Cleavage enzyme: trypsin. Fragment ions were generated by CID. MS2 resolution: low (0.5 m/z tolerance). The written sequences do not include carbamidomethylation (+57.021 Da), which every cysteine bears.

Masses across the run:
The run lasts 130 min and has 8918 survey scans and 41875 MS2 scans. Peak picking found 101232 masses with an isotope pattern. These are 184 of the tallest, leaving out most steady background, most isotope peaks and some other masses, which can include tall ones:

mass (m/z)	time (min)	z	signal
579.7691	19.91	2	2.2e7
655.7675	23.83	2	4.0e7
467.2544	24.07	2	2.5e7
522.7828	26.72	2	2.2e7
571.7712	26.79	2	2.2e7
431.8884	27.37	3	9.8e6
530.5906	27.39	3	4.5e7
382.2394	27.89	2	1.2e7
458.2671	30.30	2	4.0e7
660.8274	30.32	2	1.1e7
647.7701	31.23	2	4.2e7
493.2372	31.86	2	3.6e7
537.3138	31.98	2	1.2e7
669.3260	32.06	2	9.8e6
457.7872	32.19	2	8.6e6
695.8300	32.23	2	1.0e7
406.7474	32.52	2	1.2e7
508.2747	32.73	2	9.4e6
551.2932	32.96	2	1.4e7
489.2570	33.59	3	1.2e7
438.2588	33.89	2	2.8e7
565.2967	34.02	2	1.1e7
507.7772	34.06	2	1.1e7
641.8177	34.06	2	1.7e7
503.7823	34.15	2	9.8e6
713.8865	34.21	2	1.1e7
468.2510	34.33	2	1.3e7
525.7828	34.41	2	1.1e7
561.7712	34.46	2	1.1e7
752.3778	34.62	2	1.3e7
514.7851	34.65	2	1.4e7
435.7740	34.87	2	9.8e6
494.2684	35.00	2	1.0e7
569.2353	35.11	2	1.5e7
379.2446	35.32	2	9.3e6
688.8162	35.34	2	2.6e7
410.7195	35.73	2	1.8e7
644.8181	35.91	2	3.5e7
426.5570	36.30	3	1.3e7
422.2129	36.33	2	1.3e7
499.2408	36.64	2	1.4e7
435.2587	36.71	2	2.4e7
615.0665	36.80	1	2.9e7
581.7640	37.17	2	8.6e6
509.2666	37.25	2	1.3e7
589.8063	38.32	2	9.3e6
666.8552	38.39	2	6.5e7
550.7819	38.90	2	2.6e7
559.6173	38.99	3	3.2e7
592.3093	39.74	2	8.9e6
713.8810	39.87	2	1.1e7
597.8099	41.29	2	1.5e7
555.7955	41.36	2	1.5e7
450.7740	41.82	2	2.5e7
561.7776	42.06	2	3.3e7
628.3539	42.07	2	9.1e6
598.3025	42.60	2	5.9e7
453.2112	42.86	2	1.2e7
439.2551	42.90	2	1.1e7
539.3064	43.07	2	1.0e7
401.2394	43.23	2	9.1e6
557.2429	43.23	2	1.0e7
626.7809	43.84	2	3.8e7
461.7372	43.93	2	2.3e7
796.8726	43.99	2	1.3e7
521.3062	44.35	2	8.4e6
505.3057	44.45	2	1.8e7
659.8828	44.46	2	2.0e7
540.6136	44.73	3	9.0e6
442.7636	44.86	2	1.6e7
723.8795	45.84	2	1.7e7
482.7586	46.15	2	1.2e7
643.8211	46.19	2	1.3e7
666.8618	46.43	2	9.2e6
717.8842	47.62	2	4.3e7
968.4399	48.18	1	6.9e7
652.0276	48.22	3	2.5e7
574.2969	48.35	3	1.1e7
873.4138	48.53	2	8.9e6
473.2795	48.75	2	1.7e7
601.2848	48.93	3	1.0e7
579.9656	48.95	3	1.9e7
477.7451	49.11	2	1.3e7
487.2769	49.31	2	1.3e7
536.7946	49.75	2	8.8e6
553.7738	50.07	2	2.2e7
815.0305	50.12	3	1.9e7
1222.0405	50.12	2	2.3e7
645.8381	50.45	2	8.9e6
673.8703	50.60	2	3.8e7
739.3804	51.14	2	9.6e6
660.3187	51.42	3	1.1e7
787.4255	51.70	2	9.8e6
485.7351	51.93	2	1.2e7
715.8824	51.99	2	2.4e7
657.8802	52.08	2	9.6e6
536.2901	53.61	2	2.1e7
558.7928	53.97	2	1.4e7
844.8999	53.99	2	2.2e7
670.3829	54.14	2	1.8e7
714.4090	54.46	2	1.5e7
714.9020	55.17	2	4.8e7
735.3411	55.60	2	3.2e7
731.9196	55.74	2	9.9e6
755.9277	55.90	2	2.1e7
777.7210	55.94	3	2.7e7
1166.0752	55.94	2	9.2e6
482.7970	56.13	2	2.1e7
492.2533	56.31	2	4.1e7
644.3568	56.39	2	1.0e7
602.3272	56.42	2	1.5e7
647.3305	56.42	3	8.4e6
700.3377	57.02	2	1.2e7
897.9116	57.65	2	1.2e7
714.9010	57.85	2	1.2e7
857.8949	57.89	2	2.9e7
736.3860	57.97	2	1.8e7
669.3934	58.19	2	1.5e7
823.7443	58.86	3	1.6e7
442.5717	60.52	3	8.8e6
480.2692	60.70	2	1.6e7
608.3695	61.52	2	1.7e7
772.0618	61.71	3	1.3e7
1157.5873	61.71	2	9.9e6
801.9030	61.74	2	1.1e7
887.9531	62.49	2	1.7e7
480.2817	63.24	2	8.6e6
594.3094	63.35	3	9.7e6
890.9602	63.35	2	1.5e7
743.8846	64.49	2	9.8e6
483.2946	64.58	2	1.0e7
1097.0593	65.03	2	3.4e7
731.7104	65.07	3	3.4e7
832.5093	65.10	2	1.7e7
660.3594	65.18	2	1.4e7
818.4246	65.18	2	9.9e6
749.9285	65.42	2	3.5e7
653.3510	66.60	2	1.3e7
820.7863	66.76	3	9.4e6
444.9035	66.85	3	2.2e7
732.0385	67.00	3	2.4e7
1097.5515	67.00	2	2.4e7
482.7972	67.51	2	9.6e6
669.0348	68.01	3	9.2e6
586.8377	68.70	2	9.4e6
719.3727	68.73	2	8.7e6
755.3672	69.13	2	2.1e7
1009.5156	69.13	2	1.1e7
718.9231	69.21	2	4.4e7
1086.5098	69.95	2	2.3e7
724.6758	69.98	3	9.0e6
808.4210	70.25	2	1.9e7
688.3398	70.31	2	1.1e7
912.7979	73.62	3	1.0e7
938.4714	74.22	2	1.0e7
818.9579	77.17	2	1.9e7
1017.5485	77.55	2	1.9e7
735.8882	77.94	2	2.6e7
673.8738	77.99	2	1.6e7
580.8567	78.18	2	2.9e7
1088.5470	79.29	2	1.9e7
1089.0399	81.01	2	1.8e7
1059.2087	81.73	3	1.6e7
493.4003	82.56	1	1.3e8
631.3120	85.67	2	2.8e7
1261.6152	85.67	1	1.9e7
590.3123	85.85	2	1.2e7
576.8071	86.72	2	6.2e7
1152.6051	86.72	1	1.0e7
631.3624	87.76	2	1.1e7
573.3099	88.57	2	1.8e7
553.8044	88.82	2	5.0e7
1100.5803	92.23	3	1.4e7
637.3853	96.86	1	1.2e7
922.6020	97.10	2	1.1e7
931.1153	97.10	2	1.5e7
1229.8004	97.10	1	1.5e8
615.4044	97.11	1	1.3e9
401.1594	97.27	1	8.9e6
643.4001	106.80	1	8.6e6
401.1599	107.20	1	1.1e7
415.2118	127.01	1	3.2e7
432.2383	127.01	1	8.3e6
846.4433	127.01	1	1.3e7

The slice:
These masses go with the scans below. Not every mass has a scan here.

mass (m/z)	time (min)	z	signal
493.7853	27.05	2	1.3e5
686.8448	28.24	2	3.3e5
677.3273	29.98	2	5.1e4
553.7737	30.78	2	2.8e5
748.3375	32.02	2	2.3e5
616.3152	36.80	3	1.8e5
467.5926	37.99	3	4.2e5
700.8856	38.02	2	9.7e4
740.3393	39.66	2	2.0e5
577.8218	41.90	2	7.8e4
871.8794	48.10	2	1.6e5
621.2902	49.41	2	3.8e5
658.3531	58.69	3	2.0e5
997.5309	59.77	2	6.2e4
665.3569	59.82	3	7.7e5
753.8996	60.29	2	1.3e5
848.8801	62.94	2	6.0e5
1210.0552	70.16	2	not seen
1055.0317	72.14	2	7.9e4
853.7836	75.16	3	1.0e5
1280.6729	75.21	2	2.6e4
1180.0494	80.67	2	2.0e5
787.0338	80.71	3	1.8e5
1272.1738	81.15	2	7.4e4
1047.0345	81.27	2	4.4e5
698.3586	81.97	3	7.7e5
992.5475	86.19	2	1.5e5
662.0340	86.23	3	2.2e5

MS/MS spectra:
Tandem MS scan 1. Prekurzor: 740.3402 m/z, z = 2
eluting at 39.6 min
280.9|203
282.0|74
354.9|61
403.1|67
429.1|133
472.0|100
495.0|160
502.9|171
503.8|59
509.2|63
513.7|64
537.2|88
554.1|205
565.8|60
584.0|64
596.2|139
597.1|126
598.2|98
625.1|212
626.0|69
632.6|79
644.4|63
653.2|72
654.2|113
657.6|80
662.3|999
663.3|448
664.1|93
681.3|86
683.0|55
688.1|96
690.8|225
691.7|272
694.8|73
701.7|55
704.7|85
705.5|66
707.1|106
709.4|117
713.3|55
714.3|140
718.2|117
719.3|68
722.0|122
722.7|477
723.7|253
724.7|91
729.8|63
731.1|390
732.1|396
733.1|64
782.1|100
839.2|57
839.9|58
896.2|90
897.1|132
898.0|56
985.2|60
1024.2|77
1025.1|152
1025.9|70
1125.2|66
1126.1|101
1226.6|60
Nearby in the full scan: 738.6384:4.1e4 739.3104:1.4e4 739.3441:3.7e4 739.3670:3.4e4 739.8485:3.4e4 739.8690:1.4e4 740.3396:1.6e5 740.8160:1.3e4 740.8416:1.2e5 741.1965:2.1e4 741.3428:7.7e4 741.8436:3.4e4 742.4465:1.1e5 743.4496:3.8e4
Ions assigned: {"y4": 495.0, "y5 +T": 596.2, "y7 +NW": 896.2, "y10 +TTQ": 1226.6, "y11^2 +P": 662.3, "y12^2 +G": 690.8, "b7-NH3": 681.3, "p-H2O^2": 731.1}
Putative peptide: VGPTTQNWTGCMK (0.99)

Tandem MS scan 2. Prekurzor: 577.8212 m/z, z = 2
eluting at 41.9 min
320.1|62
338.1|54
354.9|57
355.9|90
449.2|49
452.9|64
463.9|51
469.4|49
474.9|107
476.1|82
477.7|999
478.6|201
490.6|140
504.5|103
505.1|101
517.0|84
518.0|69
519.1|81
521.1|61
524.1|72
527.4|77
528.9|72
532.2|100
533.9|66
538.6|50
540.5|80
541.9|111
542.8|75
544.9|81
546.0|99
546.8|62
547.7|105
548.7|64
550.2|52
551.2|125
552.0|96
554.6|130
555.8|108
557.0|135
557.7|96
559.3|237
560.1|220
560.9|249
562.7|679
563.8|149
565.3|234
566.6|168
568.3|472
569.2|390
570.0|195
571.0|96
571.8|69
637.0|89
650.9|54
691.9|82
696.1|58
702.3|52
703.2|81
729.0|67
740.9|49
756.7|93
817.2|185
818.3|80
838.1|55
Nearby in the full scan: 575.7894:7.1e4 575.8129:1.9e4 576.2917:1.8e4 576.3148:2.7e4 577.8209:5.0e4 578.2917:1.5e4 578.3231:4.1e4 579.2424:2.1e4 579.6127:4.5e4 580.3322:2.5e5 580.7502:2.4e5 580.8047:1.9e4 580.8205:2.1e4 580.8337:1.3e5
Ions assigned: {"y6": 702.3, "y8^2 +HD": 477.7, "b3 +SLH": 338.1, "b3-H2O": 320.1}
Putative peptide: SLHDAIMIVR (0.70)

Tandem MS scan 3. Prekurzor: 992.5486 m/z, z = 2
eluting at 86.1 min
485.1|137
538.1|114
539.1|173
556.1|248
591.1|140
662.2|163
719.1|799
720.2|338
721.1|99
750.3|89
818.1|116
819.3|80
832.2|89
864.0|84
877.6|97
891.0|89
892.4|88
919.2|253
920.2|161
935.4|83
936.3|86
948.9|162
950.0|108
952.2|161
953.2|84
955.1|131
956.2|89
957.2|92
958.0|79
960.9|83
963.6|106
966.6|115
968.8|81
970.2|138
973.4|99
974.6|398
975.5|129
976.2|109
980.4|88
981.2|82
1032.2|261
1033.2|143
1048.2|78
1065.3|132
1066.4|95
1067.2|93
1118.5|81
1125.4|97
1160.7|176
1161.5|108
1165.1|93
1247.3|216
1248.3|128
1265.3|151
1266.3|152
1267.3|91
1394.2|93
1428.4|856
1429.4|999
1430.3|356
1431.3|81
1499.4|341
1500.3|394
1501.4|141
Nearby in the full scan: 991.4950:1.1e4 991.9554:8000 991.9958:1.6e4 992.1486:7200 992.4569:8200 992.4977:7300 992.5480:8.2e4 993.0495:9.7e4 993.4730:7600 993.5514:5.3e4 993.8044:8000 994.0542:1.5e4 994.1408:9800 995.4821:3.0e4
Ions assigned: {"y5": 591.1, "y6 +A": 662.2, "y7 +G": 719.1, "y8 +V": 818.1, "y9 +T": 919.2, "y10 +L": 1032.2, "y13 +PWI": 1428.4, "y14 +A": 1499.4, "y14^2": 750.3, "y16^2 +NI": 864.0, "y18^2 +AV": 948.9, "b5": 485.1, "b6 +A": 556.1, "b9 +PWI": 952.2, "b10 +L": 1065.3, "b12 +TV": 1265.3, "b6-H2O": 538.1, "b6-NH3": 539.1, "b10-NH3": 1048.2, "b12-H2O": 1247.3, "y7 iso1": 720.2, "y9 iso1": 920.2, "b9 iso1": 953.2, "y10 iso1": 1033.2, "b10 iso1": 1066.4, "b12-H2O iso1": 1248.3, "y14 iso1": 1500.3}
Putative peptide: SAVNIAPWILTVGASTIDR (0.99)

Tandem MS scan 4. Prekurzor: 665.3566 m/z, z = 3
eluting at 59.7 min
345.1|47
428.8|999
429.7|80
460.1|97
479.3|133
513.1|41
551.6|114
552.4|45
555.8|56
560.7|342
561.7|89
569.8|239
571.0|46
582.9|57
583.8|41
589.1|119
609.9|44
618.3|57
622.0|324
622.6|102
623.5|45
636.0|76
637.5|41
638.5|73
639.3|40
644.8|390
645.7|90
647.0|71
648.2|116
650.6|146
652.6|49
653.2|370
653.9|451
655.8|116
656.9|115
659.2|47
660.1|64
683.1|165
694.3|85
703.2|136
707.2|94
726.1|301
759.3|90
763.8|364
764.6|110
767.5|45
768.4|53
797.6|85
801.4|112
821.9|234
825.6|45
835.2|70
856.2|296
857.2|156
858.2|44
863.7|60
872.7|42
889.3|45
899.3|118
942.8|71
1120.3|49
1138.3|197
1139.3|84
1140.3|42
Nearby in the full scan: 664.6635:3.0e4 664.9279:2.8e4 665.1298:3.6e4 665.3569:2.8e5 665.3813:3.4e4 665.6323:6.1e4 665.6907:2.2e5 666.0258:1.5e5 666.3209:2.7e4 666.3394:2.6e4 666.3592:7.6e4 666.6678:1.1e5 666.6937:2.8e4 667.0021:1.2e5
Ions assigned: {"y3 +IGR": 345.1, "y4 +D": 460.1, "y5 +E": 589.1, "y6 +A": 660.1, "y7 +V": 759.3, "y8 +P": 856.2, "y8^2": 428.8, "y9^2 +T": 479.3, "y15^2": 797.6, "b11": 1138.3, "b12^2 +P": 618.3, "b14^2 +VA": 703.2, "b11-H2O^2": 560.7, "b14-H2O^2": 694.3, "b11^2 or y16^3": 569.8, "y8 iso1": 857.2, "b11 iso1": 1139.3}
Putative peptide: SSLLLHIDGTTPVAEDIGR (0.99)

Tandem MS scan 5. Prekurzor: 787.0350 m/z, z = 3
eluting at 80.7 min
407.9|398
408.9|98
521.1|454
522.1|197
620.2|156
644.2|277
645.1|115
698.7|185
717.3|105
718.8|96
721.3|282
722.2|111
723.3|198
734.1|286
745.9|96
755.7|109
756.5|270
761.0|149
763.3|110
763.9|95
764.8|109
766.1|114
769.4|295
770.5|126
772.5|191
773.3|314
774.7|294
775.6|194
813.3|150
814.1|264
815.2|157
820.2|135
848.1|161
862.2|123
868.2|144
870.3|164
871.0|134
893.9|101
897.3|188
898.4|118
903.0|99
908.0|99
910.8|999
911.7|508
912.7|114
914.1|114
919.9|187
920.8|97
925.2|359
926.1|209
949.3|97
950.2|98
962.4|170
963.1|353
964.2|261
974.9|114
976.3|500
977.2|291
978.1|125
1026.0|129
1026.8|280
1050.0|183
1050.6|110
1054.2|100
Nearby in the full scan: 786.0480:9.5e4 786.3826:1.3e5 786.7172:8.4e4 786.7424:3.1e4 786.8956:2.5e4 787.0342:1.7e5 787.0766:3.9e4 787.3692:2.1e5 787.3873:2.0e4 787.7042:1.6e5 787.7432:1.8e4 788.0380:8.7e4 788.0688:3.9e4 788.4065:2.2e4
Ions assigned: {"y3 +FNK": 407.9, "y4 +I": 521.1, "y5 +V": 620.2, "y6 +T": 721.3, "y7 +F": 868.2, "y8 +G": 925.2, "y9 +E": 1054.2, "y13^2": 698.7, "y15^2 +ND": 813.3, "b6": 734.1, "b7 +N": 848.1, "b8 +D": 963.1, "b16^2": 870.3, "b17^2 +V": 919.9, "b18^2 +I": 976.3, "b19^2 +F": 1050.0, "b17-H2O^2": 910.8, "y3 iso1": 408.9, "y4 iso1": 522.1, "y6 iso1": 722.2, "y8 iso1": 926.1, "b8 iso1": 964.2}
Putative peptide: FGEWDVNDPSSAEGFTVIFNK (0.98)

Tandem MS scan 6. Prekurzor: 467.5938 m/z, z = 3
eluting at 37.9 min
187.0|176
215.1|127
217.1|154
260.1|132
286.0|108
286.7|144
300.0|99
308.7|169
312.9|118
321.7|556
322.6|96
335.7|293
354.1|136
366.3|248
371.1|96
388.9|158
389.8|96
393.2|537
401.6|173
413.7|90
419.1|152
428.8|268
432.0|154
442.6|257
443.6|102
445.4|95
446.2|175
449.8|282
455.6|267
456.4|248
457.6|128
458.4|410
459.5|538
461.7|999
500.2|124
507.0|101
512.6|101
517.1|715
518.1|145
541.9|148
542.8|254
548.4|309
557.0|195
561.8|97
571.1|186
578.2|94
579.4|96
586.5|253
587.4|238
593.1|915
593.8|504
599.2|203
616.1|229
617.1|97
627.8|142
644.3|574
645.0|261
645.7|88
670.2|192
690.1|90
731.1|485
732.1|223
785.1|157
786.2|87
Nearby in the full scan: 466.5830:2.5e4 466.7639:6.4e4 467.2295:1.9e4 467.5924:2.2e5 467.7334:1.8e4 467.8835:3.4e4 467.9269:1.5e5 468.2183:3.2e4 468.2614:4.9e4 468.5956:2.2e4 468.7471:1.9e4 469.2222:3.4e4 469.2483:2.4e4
Ions assigned: {"y2 +LK": 260.1, "y3 +E": 388.9, "y4 +Q": 517.1, "y5 +V": 616.1, "y6 +D": 731.1, "y6^2": 366.3, "y7^2 +A": 401.6, "y8^2 +I": 458.4, "y11^2 +DKE": 644.3, "b5": 599.2, "b6 +A": 670.2, "b6^2": 335.7, "b7^2 +D": 393.2, "b8^2 +V": 442.6, "b11^2 +QEL": 627.8, "b10^2 or a5": 571.1, "p-H2O^3": 461.7, "y4 iso1": 518.1, "y5 iso1": 617.1, "y6 iso1": 732.1}
Putative peptide: LDKEIADVQELK (0.99)

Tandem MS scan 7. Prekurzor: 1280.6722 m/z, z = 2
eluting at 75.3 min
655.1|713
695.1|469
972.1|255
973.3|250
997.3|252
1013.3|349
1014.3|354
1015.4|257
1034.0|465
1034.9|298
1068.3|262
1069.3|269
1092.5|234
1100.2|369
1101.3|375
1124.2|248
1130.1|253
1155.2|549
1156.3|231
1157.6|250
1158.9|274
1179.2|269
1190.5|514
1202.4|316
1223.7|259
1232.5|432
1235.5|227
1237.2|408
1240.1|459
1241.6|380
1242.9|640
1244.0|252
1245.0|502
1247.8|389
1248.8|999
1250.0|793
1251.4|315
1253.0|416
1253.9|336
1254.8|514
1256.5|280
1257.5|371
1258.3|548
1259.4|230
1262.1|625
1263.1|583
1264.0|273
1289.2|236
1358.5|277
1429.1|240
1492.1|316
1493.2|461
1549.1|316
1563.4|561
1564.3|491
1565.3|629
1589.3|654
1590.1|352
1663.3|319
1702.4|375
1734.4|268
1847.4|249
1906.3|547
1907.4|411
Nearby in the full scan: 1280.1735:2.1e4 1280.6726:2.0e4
Ions assigned: {"b14": 1358.5}
Putative peptide: SINNANVLAVAGM[Oxidation]STSPETAIEILK as its M+1 isotope (0.55)

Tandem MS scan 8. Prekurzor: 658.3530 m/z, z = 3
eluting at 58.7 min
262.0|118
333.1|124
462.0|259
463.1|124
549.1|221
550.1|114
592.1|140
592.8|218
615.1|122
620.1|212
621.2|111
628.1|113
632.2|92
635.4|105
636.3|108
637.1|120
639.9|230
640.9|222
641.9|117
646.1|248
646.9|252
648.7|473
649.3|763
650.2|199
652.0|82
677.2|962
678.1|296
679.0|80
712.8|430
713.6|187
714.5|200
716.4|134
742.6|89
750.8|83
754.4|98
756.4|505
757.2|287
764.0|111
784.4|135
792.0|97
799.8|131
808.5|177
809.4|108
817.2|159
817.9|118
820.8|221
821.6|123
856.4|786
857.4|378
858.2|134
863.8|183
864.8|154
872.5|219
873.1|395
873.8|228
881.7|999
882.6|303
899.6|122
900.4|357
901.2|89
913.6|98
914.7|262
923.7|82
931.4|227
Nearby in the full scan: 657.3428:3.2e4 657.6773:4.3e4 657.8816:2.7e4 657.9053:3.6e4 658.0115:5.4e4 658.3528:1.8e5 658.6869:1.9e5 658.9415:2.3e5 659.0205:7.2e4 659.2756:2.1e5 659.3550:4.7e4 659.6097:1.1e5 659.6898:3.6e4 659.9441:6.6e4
Ions assigned: {"y2 +SR": 262.0, "y3 +A": 333.1, "y4 +E": 462.0, "y5 +S": 549.1, "y6 +A": 620.1, "y7 +G": 677.2, "b6": 636.3, "b11^2": 592.1, "b12^2 +L": 649.3, "b14^2 +GA": 712.8, "b15^2 +S": 756.4, "b16^2 +E": 820.8, "b17^2 +A": 856.4, "b18^2 +S": 900.4, "y6 iso1": 621.2, "y7 iso1": 678.1}
Putative peptide: RVPVSPTLGEFLGASEASR (0.90)

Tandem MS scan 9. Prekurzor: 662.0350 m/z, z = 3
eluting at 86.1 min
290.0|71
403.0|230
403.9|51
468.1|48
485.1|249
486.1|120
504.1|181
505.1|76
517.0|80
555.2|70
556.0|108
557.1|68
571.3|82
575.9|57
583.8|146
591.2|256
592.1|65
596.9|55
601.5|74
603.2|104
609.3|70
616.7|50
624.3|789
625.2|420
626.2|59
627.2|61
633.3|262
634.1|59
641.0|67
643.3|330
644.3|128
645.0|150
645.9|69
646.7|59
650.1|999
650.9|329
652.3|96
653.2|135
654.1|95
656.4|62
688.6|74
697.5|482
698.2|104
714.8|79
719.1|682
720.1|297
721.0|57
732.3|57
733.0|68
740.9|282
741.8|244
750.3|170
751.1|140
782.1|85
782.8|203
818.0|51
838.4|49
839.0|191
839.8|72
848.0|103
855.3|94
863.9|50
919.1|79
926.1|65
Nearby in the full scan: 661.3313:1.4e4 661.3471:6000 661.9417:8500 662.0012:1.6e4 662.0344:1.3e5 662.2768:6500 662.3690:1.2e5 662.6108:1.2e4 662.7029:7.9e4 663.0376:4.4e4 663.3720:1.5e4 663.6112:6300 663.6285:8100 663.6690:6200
Same neutral mass as scan 3, in a different charge state and at about the same time. Shared peaks include that scan's b5, b6, y5, y7, y14^2 and y16^2.
Ions assigned: {"y2 +DR": 290.0, "y3 +I": 403.0, "y4 +T": 504.1, "y5 +S": 591.2, "y7 +GA": 719.1, "y10^2 +LTV": 517.0, "y13^2 +PWI": 714.8, "y14^2 +A": 750.3, "y16^2 +NI": 863.9, "b5": 485.1, "b6 +A": 556.0, "b7 +P": 653.2, "b11^2": 583.8, "b12^2 +V": 633.3, "b14^2 +GA": 697.5, "b15^2 +S": 740.9, "b17^2 +TI": 848.0, "b12-H2O^2": 624.3, "y3 iso1": 403.9, "y4 iso1": 505.1, "y5 iso1": 592.1, "y7 iso1": 720.1}
Putative peptide: SAVNIAPWILTVGASTIDR (0.99)

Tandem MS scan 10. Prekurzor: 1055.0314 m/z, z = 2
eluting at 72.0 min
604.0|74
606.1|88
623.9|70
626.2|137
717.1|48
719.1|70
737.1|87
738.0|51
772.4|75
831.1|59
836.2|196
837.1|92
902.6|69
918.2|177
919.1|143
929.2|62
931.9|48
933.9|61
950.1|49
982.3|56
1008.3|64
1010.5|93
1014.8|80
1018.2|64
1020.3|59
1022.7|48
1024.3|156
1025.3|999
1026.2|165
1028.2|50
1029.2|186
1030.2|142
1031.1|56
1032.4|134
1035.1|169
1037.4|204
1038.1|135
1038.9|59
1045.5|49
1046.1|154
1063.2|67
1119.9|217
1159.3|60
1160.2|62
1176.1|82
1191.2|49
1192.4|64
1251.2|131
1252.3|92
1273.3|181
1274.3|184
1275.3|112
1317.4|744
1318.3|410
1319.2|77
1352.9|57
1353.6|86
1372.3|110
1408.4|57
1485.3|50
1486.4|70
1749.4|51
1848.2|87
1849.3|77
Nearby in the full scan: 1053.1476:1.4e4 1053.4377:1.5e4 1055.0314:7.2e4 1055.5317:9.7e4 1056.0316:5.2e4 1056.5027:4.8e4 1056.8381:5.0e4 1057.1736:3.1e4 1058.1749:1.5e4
Ions assigned: {"y5": 604.0, "y6 +L": 717.1, "y7 +N": 831.1, "y8 +S": 918.2, "y10 +LQ": 1159.3, "y11 +N": 1273.3, "y12 +V": 1372.3, "y13 +L": 1485.3, "y16^2 +M[Oxidation]AY": 933.9, "b5": 623.9, "b6 +L": 737.1, "b7 +V": 836.2, "b8 +N": 950.1, "b9 +L": 1063.2, "b10 +Q": 1191.2, "b15": 1749.4, "y9-H2O": 1028.2, "y9-NH3": 1029.2, "b5-H2O": 606.1, "b6-H2O": 719.1, "b6 iso1": 738.0, "b7 iso1": 837.1, "y9-NH3 iso1": 1030.2}
Putative peptide: ELM[Oxidation]AYLVNLQSNLDEVNK (0.99)

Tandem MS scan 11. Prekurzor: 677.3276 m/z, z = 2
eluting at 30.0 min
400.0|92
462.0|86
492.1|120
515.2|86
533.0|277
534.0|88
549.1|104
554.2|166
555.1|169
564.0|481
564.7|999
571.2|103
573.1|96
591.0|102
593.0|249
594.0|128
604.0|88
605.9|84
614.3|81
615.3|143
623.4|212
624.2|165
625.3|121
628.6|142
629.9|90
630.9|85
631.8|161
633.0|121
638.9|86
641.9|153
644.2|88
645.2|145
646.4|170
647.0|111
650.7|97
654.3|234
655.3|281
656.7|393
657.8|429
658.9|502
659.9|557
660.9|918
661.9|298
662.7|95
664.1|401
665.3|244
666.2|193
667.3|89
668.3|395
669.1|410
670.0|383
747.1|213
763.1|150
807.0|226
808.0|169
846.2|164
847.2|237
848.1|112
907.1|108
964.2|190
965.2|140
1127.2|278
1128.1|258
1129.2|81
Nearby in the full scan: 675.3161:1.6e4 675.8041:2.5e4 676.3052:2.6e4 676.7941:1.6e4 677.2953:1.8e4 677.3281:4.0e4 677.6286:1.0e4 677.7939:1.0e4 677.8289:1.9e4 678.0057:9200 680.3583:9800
Ions assigned: {"y10^2": 604.0, "p-H2O^2": 668.3}
Putative peptide: M[Oxidation]ELGFTQEQVR (0.35); or FCIRWGSGQSR (0.10)
Another sequence also explains some of the peaks.

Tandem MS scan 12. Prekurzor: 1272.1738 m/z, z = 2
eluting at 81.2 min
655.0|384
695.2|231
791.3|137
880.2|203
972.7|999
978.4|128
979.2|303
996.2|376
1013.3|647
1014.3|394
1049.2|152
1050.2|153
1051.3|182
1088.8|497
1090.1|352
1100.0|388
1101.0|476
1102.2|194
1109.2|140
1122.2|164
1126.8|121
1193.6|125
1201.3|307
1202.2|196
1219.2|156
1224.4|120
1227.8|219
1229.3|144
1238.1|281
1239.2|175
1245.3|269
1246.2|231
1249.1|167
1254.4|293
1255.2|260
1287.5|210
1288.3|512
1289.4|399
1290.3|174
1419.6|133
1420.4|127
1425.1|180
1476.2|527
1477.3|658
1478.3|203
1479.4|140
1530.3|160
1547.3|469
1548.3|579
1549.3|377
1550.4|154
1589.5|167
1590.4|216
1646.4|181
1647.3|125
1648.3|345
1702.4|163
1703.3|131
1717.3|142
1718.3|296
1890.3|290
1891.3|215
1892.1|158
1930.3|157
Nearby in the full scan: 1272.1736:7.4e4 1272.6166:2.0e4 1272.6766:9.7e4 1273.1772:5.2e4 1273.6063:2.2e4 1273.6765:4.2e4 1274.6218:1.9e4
Ions assigned: {"y9": 1013.3, "y11 +TS": 1201.3, "y12 +S": 1288.3, "y13 +M": 1419.6, "y15 +AG": 1547.3, "y16 +V": 1646.4, "b10": 996.2, "b7-H2O": 695.2, "b9-NH3": 880.2, "b10-H2O": 978.4, "b10-NH3": 979.2, "b11-H2O": 1049.2, "b11-NH3": 1050.2, "y9 iso1": 1014.3, "y11 iso1": 1202.2, "y12 iso1": 1289.4, "y16 iso1": 1647.3}
Putative peptide: SINNANVLAVAGMSTSPETAIEILK (0.90)

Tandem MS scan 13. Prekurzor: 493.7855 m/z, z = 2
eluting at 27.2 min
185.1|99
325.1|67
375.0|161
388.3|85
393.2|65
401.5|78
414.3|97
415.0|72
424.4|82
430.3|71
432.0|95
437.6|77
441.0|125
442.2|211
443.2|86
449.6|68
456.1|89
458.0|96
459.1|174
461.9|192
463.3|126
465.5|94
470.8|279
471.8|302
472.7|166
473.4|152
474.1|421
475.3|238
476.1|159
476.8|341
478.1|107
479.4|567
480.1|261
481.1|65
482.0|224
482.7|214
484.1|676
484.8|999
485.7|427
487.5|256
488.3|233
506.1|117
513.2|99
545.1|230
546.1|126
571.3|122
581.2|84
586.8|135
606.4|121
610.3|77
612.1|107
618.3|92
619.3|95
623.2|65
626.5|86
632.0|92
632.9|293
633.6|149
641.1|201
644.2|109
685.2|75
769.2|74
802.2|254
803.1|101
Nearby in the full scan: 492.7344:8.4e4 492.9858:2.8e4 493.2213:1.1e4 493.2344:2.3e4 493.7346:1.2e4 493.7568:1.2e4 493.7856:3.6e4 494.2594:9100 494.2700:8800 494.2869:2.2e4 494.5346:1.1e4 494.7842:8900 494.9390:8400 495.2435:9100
Ions assigned: {"y3 +EAR": 375.0, "y4 +V": 474.1, "y5 +A": 545.1, "y6 +V": 644.2, "y8 +SA": 802.2, "y8^2": 401.5, "b2 +IA": 185.1, "b5 +SAV": 442.2, "b6 +A": 513.2, "b7 +V": 612.1, "y4-H2O": 456.1, "b4-H2O": 325.1, "p-H2O^2": 484.8, "b5 iso1": 443.2, "y8 iso1": 803.1}
Putative peptide: IASAVAVEAR (0.99)

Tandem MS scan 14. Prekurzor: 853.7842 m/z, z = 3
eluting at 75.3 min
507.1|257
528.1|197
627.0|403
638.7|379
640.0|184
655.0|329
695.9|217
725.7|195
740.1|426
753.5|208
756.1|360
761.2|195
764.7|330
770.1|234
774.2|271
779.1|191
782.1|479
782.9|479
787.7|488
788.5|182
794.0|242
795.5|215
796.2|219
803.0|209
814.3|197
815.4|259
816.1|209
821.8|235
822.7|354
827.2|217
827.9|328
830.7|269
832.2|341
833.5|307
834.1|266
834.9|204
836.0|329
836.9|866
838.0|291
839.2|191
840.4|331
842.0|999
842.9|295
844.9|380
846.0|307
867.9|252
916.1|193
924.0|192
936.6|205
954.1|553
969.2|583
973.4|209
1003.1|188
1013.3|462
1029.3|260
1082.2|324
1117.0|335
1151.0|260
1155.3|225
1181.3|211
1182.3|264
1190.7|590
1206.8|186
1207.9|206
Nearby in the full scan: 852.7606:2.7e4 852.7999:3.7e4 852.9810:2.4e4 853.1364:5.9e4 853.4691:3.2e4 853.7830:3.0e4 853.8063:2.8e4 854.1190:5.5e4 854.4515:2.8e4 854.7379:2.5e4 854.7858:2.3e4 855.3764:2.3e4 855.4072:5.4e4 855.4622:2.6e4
Ions assigned: {"y7": 787.7, "y16^2": 832.2, "y17^2 +A": 867.9, "y18^2 +L": 924.0, "b17^2": 822.7, "y19^2 or b20^2": 973.4, "y7 iso1": 788.5}
Putative peptide: SINNANVLAVAGM[Oxidation]STSPETAIEILK (0.90)

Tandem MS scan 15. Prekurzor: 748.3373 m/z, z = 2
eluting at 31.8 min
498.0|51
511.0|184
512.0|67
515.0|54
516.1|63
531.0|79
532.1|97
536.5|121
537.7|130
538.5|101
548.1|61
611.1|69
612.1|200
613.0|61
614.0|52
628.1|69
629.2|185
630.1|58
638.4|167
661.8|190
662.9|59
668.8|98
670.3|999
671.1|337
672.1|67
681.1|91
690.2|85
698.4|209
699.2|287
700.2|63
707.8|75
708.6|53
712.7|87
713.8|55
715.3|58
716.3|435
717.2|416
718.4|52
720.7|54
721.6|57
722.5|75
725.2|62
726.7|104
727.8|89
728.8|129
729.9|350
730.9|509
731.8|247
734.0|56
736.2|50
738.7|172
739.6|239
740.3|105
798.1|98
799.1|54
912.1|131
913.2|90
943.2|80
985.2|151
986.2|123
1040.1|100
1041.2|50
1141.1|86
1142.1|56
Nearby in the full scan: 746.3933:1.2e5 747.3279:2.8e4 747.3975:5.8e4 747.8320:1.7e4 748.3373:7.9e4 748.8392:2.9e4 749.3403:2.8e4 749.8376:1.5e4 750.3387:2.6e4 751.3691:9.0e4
Relative to scan 1, this peptide measures about 15.99 Da heavier. Moved by the same mass, divided by the ion's charge: scan 1's y4 to 511.0, y5 to 612.1, y7 to 912.1, y11^2 to 670.3.
Ions assigned: {"y4": 511.0, "y5 +T": 612.1, "y6 +W": 798.1, "y7 +N": 912.1, "y8 +Q": 1040.1, "y9 +T": 1141.1, "y11^2 +PT": 670.3, "b9": 985.2, "b7-NH3": 681.1, "y4 iso1": 512.0, "y5 iso1": 613.0, "y6 iso1": 799.1, "y7 iso1": 913.2, "y8 iso1": 1041.2, "y9 iso1": 1142.1}
Putative peptide: VGPTTQNWTGCM[Oxidation]K (0.99)

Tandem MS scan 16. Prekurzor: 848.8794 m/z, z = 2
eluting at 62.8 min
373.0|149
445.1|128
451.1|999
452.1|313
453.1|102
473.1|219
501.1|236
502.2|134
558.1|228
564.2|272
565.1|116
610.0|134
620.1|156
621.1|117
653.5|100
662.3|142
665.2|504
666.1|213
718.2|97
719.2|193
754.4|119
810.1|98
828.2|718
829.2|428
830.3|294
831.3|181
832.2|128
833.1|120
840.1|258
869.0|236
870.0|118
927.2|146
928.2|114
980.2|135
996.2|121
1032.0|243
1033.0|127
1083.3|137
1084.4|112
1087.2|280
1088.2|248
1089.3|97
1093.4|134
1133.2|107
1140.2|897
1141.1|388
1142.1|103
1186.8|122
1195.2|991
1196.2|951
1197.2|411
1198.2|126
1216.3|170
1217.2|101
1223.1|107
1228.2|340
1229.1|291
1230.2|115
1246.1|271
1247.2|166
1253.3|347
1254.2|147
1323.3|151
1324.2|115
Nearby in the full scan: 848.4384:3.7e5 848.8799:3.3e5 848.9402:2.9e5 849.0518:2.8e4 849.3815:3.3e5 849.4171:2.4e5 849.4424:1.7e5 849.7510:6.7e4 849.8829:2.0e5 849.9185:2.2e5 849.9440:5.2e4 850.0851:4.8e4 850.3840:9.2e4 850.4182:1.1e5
Ions assigned: {"y3 +YIR": 451.1, "y4 +I": 564.2, "y5 +T": 665.2, "y6 +Y": 828.2, "y7 +V": 927.2, "y8 +C": 1087.2, "y9 +E": 1216.3, "b5": 610.0, "b7 +CV": 869.0, "b8 +Y": 1032.0, "b9 +T": 1133.2, "b10 +I": 1246.1, "b10-H2O": 1228.2, "y3 iso1": 452.1, "y4 iso1": 565.1, "y5 iso1": 666.1, "y6 iso1": 829.2, "b7 iso1": 870.0, "b8 iso1": 1033.0, "y9 iso1": 1217.2, "b10-H2O iso1": 1229.1, "b10 iso1": 1247.2}
Putative peptide: SDDYECVYTIYIR (0.99)

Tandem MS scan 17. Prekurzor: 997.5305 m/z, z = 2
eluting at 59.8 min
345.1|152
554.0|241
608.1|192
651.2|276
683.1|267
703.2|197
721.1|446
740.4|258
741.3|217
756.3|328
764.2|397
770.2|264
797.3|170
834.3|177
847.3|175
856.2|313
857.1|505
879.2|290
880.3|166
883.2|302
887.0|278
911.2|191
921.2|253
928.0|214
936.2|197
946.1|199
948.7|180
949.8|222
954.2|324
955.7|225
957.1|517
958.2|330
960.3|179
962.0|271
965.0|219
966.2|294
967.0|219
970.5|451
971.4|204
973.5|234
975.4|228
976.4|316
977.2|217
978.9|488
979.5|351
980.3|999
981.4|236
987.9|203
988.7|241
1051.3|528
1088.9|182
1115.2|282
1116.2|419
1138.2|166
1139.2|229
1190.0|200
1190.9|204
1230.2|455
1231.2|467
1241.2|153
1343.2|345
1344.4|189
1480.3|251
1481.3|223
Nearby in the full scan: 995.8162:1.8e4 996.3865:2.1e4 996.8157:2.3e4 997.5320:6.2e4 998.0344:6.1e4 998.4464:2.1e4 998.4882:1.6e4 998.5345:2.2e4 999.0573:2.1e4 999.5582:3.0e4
The same neutral mass as scan 4, in a different charge state and at about the same time. Shared peaks include scan 4's b11, y3, y8 and y15^2.
Ions assigned: {"y3 +IGR": 345.1, "y8": 856.2, "y9 +T": 957.1, "y11 +GT": 1115.2, "y12 +D": 1230.2, "y13 +I": 1343.2, "y14 +H": 1480.3, "y15^2 +L": 797.3, "y18^2 +SLL": 954.2, "b6": 651.2, "b7 +I": 764.2, "b8 +D": 879.2, "b9 +G": 936.2, "b11 +TT": 1138.2, "b8 iso1": 880.3, "y9 iso1": 958.2, "y13 iso1": 1344.4, "y14 iso1": 1481.3}
Putative peptide: SSLLLHIDGTTPVAEDIGR (0.99)

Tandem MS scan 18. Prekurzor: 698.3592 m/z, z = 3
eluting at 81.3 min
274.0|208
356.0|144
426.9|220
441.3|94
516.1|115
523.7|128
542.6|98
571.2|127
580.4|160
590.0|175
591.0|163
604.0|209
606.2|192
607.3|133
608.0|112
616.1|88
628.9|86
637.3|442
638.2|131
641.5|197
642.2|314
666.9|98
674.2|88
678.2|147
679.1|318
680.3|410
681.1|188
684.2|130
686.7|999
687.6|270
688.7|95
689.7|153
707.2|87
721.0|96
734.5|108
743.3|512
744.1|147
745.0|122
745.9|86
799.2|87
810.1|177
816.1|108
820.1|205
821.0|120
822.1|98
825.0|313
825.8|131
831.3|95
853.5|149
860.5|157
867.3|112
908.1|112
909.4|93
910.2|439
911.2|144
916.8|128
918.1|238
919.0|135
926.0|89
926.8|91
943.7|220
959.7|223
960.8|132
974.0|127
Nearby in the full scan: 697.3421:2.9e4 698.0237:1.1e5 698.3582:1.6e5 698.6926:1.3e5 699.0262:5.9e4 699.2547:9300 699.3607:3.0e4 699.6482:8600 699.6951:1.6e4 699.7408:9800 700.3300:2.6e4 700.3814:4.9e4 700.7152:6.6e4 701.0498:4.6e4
Relative to scan 10, this peptide measures about 15.99 Da lighter. The peaks in common include scan 10's y5, y7 and y8. Shifted by that mass, divided by the ion's charge: scan 10's b5 to 608.0, b6 to 721.0, b7 to 820.1, y16^2 to 926.0.
Ions assigned: {"y5": 604.0, "y7 +NL": 831.3, "y8 +S": 918.1, "y9^2 +Q": 523.7, "y11^2 +NL": 637.3, "y12^2 +V": 686.7, "y13^2 +L": 743.3, "y14^2 +Y": 825.0, "y16^2 +MA": 926.0, "b5": 608.0, "b6 +L": 721.0, "b7 +V": 820.1, "b15^2": 867.3, "b4-H2O": 426.9, "b5-H2O": 590.0, "b16^2 or y16-H2O^2": 916.8, "b7 iso1": 821.0, "y8 iso1": 919.0}
Putative peptide: ELMAYLVNLQSNLDEVNK (0.99)

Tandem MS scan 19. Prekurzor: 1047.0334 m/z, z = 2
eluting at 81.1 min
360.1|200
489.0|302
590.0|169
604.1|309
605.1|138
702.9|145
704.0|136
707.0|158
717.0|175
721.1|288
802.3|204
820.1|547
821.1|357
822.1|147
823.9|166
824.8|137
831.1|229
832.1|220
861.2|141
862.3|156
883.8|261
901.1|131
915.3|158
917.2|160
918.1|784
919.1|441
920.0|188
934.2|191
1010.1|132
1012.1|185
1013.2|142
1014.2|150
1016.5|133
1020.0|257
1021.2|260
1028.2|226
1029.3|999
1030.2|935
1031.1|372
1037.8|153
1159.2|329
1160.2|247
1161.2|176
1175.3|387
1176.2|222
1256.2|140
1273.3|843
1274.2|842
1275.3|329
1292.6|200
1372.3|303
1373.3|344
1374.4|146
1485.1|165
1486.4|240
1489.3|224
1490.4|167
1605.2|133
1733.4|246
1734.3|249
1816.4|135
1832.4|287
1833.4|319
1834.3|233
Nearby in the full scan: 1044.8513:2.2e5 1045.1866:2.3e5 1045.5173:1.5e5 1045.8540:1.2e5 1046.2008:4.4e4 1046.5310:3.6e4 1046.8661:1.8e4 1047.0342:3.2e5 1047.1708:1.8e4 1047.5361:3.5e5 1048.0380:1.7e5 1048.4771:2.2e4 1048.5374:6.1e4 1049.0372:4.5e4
Same neutral mass as scan 18, at another charge and at about the same time. The peaks in common include that scan's b6, b7, y5, y7 and y8.
Ions assigned: {"y3 +VNK": 360.1, "y4 +E": 489.0, "y5 +D": 604.1, "y6 +L": 717.0, "y7 +N": 831.1, "y8 +S": 918.1, "y10 +LQ": 1159.2, "y11 +N": 1273.3, "y12 +V": 1372.3, "b6": 721.1, "b7 +V": 820.1, "b8 +N": 934.2, "b10 +LQ": 1175.3, "b13 +SNL": 1489.3, "b15 +DE": 1733.4, "y8-NH3": 901.1, "y9-H2O": 1028.2, "b5-H2O": 590.0, "b6-H2O": 702.9, "b7-H2O": 802.3, "b8-NH3": 917.2, "b9-H2O or y9-NH3": 1029.3, "p-H2O^2": 1037.8, "y5 iso1": 605.1, "b7 iso1": 821.1, "y8 iso1": 919.1, "y10 iso1": 1160.2, "b10 iso1": 1176.2, "y11 iso1": 1274.2, "b13 iso1": 1490.4, "b15 iso1": 1734.3}
Putative peptide: ELMAYLVNLQSNLDEVNK (0.99)

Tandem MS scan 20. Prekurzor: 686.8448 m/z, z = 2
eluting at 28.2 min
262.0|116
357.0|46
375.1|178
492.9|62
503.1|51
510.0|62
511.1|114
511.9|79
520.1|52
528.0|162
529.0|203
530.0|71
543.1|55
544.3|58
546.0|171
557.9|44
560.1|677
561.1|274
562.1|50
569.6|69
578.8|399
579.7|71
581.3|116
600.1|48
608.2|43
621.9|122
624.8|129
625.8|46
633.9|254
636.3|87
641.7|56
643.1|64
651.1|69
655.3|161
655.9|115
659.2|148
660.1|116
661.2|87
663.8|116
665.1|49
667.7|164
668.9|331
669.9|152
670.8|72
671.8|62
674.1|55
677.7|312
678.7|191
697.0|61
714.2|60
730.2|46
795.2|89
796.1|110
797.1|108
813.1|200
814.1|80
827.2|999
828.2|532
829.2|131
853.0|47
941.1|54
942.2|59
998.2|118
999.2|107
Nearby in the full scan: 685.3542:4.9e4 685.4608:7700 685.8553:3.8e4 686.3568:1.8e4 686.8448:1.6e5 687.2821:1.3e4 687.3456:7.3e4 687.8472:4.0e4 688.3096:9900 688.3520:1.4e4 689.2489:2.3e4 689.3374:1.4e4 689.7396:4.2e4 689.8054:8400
Ions assigned: {"y2 +SR": 262.0, "y3 +L": 375.1, "y4 +Q": 503.1, "y5 +G": 560.1, "y6 +V": 659.2, "y7 +A": 730.2, "y8 +P": 827.2, "y12^2": 578.8, "b6": 546.0, "b8 +PA": 714.2, "b9 +V": 813.1, "b6-H2O": 528.0, "b6-NH3": 529.0, "b8-NH3": 697.0, "b9-H2O": 795.2, "b9-NH3": 796.1, "b11 or y10": 998.2, "p-H2O^2": 677.7, "b6-NH3 iso1": 530.0, "y5 iso1": 561.1, "b9 iso1": 814.1, "y8 iso1": 828.2}
Putative peptide: SEASGNPAVGQLSR (0.99)

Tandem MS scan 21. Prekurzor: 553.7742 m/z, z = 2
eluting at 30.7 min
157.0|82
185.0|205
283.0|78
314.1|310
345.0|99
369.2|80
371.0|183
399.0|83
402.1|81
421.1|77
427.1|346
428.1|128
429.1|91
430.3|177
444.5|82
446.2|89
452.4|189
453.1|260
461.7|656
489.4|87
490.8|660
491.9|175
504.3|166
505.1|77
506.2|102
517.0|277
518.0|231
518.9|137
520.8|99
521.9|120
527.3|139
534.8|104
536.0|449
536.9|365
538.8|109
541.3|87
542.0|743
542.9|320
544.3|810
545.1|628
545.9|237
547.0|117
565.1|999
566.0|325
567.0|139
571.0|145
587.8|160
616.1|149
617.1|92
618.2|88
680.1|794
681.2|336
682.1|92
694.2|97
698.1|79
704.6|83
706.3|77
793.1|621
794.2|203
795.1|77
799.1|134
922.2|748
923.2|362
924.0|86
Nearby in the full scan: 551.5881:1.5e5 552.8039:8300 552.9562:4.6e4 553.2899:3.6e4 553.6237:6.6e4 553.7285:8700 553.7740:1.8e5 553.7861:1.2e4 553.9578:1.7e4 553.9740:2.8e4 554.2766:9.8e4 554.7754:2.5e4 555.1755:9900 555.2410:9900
Ions assigned: {"y5": 565.1, "y5^2": 283.0, "y6 +D": 680.1, "y7 +L": 793.1, "y8 +E": 922.2, "y8^2": 461.7, "b2 +AI": 185.0, "b3 +E": 314.1, "b4 +L": 427.1, "b5 +D": 542.0, "a2": 157.0, "a4": 399.0, "a7": 698.1, "p-H2O^2": 544.3, "b4 iso1": 428.1, "b5 iso1": 542.9, "y5 iso1": 566.0, "y6 iso1": 681.2, "y7 iso1": 794.2, "y8 iso1": 923.2}
Putative peptide: AIELDPSM[Oxidation]SK (0.95)

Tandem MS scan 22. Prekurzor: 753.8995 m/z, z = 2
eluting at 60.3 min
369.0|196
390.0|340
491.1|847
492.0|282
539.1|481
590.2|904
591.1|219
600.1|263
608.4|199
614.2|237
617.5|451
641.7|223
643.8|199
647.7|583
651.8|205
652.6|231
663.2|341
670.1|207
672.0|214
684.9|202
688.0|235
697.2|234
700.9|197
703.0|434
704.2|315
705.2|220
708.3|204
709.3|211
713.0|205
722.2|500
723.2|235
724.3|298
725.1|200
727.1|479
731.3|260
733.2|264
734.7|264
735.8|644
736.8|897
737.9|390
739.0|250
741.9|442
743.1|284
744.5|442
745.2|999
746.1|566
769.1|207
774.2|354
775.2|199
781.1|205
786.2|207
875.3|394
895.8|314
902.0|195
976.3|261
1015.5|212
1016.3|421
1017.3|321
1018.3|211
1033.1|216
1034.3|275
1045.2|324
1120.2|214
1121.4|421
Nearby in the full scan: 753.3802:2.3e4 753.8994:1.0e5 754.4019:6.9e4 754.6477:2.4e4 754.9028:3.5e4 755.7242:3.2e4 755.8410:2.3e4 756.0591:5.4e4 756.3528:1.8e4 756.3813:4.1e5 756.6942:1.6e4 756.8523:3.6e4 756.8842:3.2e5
Ions assigned: {"y4": 390.0, "y5 +T": 491.1, "y6 +V": 590.2, "y7 +L": 703.0, "y8 +A": 774.2, "y9 +T": 875.3, "y10 +T": 976.3, "b7": 733.2, "b10 +ALV": 1016.3, "b3-H2O": 369.0, "b8-H2O": 786.2, "p-H2O^2": 744.5, "y5 iso1": 492.0, "y6 iso1": 591.1, "y8 iso1": 775.2, "b10 iso1": 1017.3}
Putative peptide: WSLSGTTALVTGGTR (0.99)

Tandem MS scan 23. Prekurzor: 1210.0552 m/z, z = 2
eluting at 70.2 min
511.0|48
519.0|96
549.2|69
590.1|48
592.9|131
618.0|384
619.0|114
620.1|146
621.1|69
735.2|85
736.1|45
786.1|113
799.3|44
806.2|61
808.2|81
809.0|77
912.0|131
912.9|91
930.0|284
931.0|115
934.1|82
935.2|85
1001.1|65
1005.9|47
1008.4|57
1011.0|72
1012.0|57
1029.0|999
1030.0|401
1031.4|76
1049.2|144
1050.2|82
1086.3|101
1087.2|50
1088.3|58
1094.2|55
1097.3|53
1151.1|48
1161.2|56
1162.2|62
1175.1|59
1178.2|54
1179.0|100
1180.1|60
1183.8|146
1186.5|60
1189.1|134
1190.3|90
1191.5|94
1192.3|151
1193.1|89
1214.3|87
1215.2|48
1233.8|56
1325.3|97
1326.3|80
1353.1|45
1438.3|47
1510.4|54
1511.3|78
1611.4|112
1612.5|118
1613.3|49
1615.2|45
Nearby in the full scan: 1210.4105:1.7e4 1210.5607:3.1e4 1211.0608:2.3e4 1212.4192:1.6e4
Ions assigned: {"y5": 549.2, "y6 +A": 620.1, "y7 +D": 735.2, "y8 +A": 806.2, "y9 +Q": 934.1, "y10 +D": 1049.2, "y12 +IY": 1325.3, "y14 +GQ": 1510.4, "y15 +T": 1611.4, "b7": 808.2, "b10 +TGQ": 1094.2, "y17-H2O^2": 935.2, "y6 iso1": 621.1, "y7 iso1": 736.1, "y10 iso1": 1050.2, "y12 iso1": 1326.3, "y15 iso1": 1612.5}
Putative peptide: EDISSFETGQIYDQADAGGFIR (0.99)

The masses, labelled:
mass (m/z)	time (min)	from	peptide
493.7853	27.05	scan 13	IASAVAVEAR
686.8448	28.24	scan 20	SEASGNPAVGQLSR
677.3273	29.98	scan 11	M[Oxidation]ELGFTQEQVR (only a guess)
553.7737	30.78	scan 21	AIELDPSM[Oxidation]SK
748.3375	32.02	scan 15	VGPTTQNWTGCM[Oxidation]K
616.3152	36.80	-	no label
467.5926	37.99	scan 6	LDKEIADVQELK
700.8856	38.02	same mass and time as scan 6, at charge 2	LDKEIADVQELK
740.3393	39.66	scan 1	VGPTTQNWTGCMK
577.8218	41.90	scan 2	SLHDAIMIVR (uncertain)
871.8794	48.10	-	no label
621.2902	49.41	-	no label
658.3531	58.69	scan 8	RVPVSPTLGEFLGASEASR
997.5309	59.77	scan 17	SSLLLHIDGTTPVAEDIGR
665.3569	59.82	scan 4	SSLLLHIDGTTPVAEDIGR
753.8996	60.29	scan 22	WSLSGTTALVTGGTR
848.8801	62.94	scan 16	SDDYECVYTIYIR
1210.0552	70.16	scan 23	EDISSFETGQIYDQADAGGFIR
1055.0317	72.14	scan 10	ELM[Oxidation]AYLVNLQSNLDEVNK
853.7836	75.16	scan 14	SINNANVLAVAGM[Oxidation]STSPETAIEILK
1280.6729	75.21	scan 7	SINNANVLAVAGM[Oxidation]STSPETAIEILK as its M+1 isotope (uncertain)
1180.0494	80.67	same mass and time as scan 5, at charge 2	FGEWDVNDPSSAEGFTVIFNK
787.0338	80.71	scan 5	FGEWDVNDPSSAEGFTVIFNK
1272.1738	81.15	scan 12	SINNANVLAVAGMSTSPETAIEILK
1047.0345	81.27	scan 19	ELMAYLVNLQSNLDEVNK
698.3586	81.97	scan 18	ELMAYLVNLQSNLDEVNK
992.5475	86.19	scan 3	SAVNIAPWILTVGASTIDR
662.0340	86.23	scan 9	SAVNIAPWILTVGASTIDR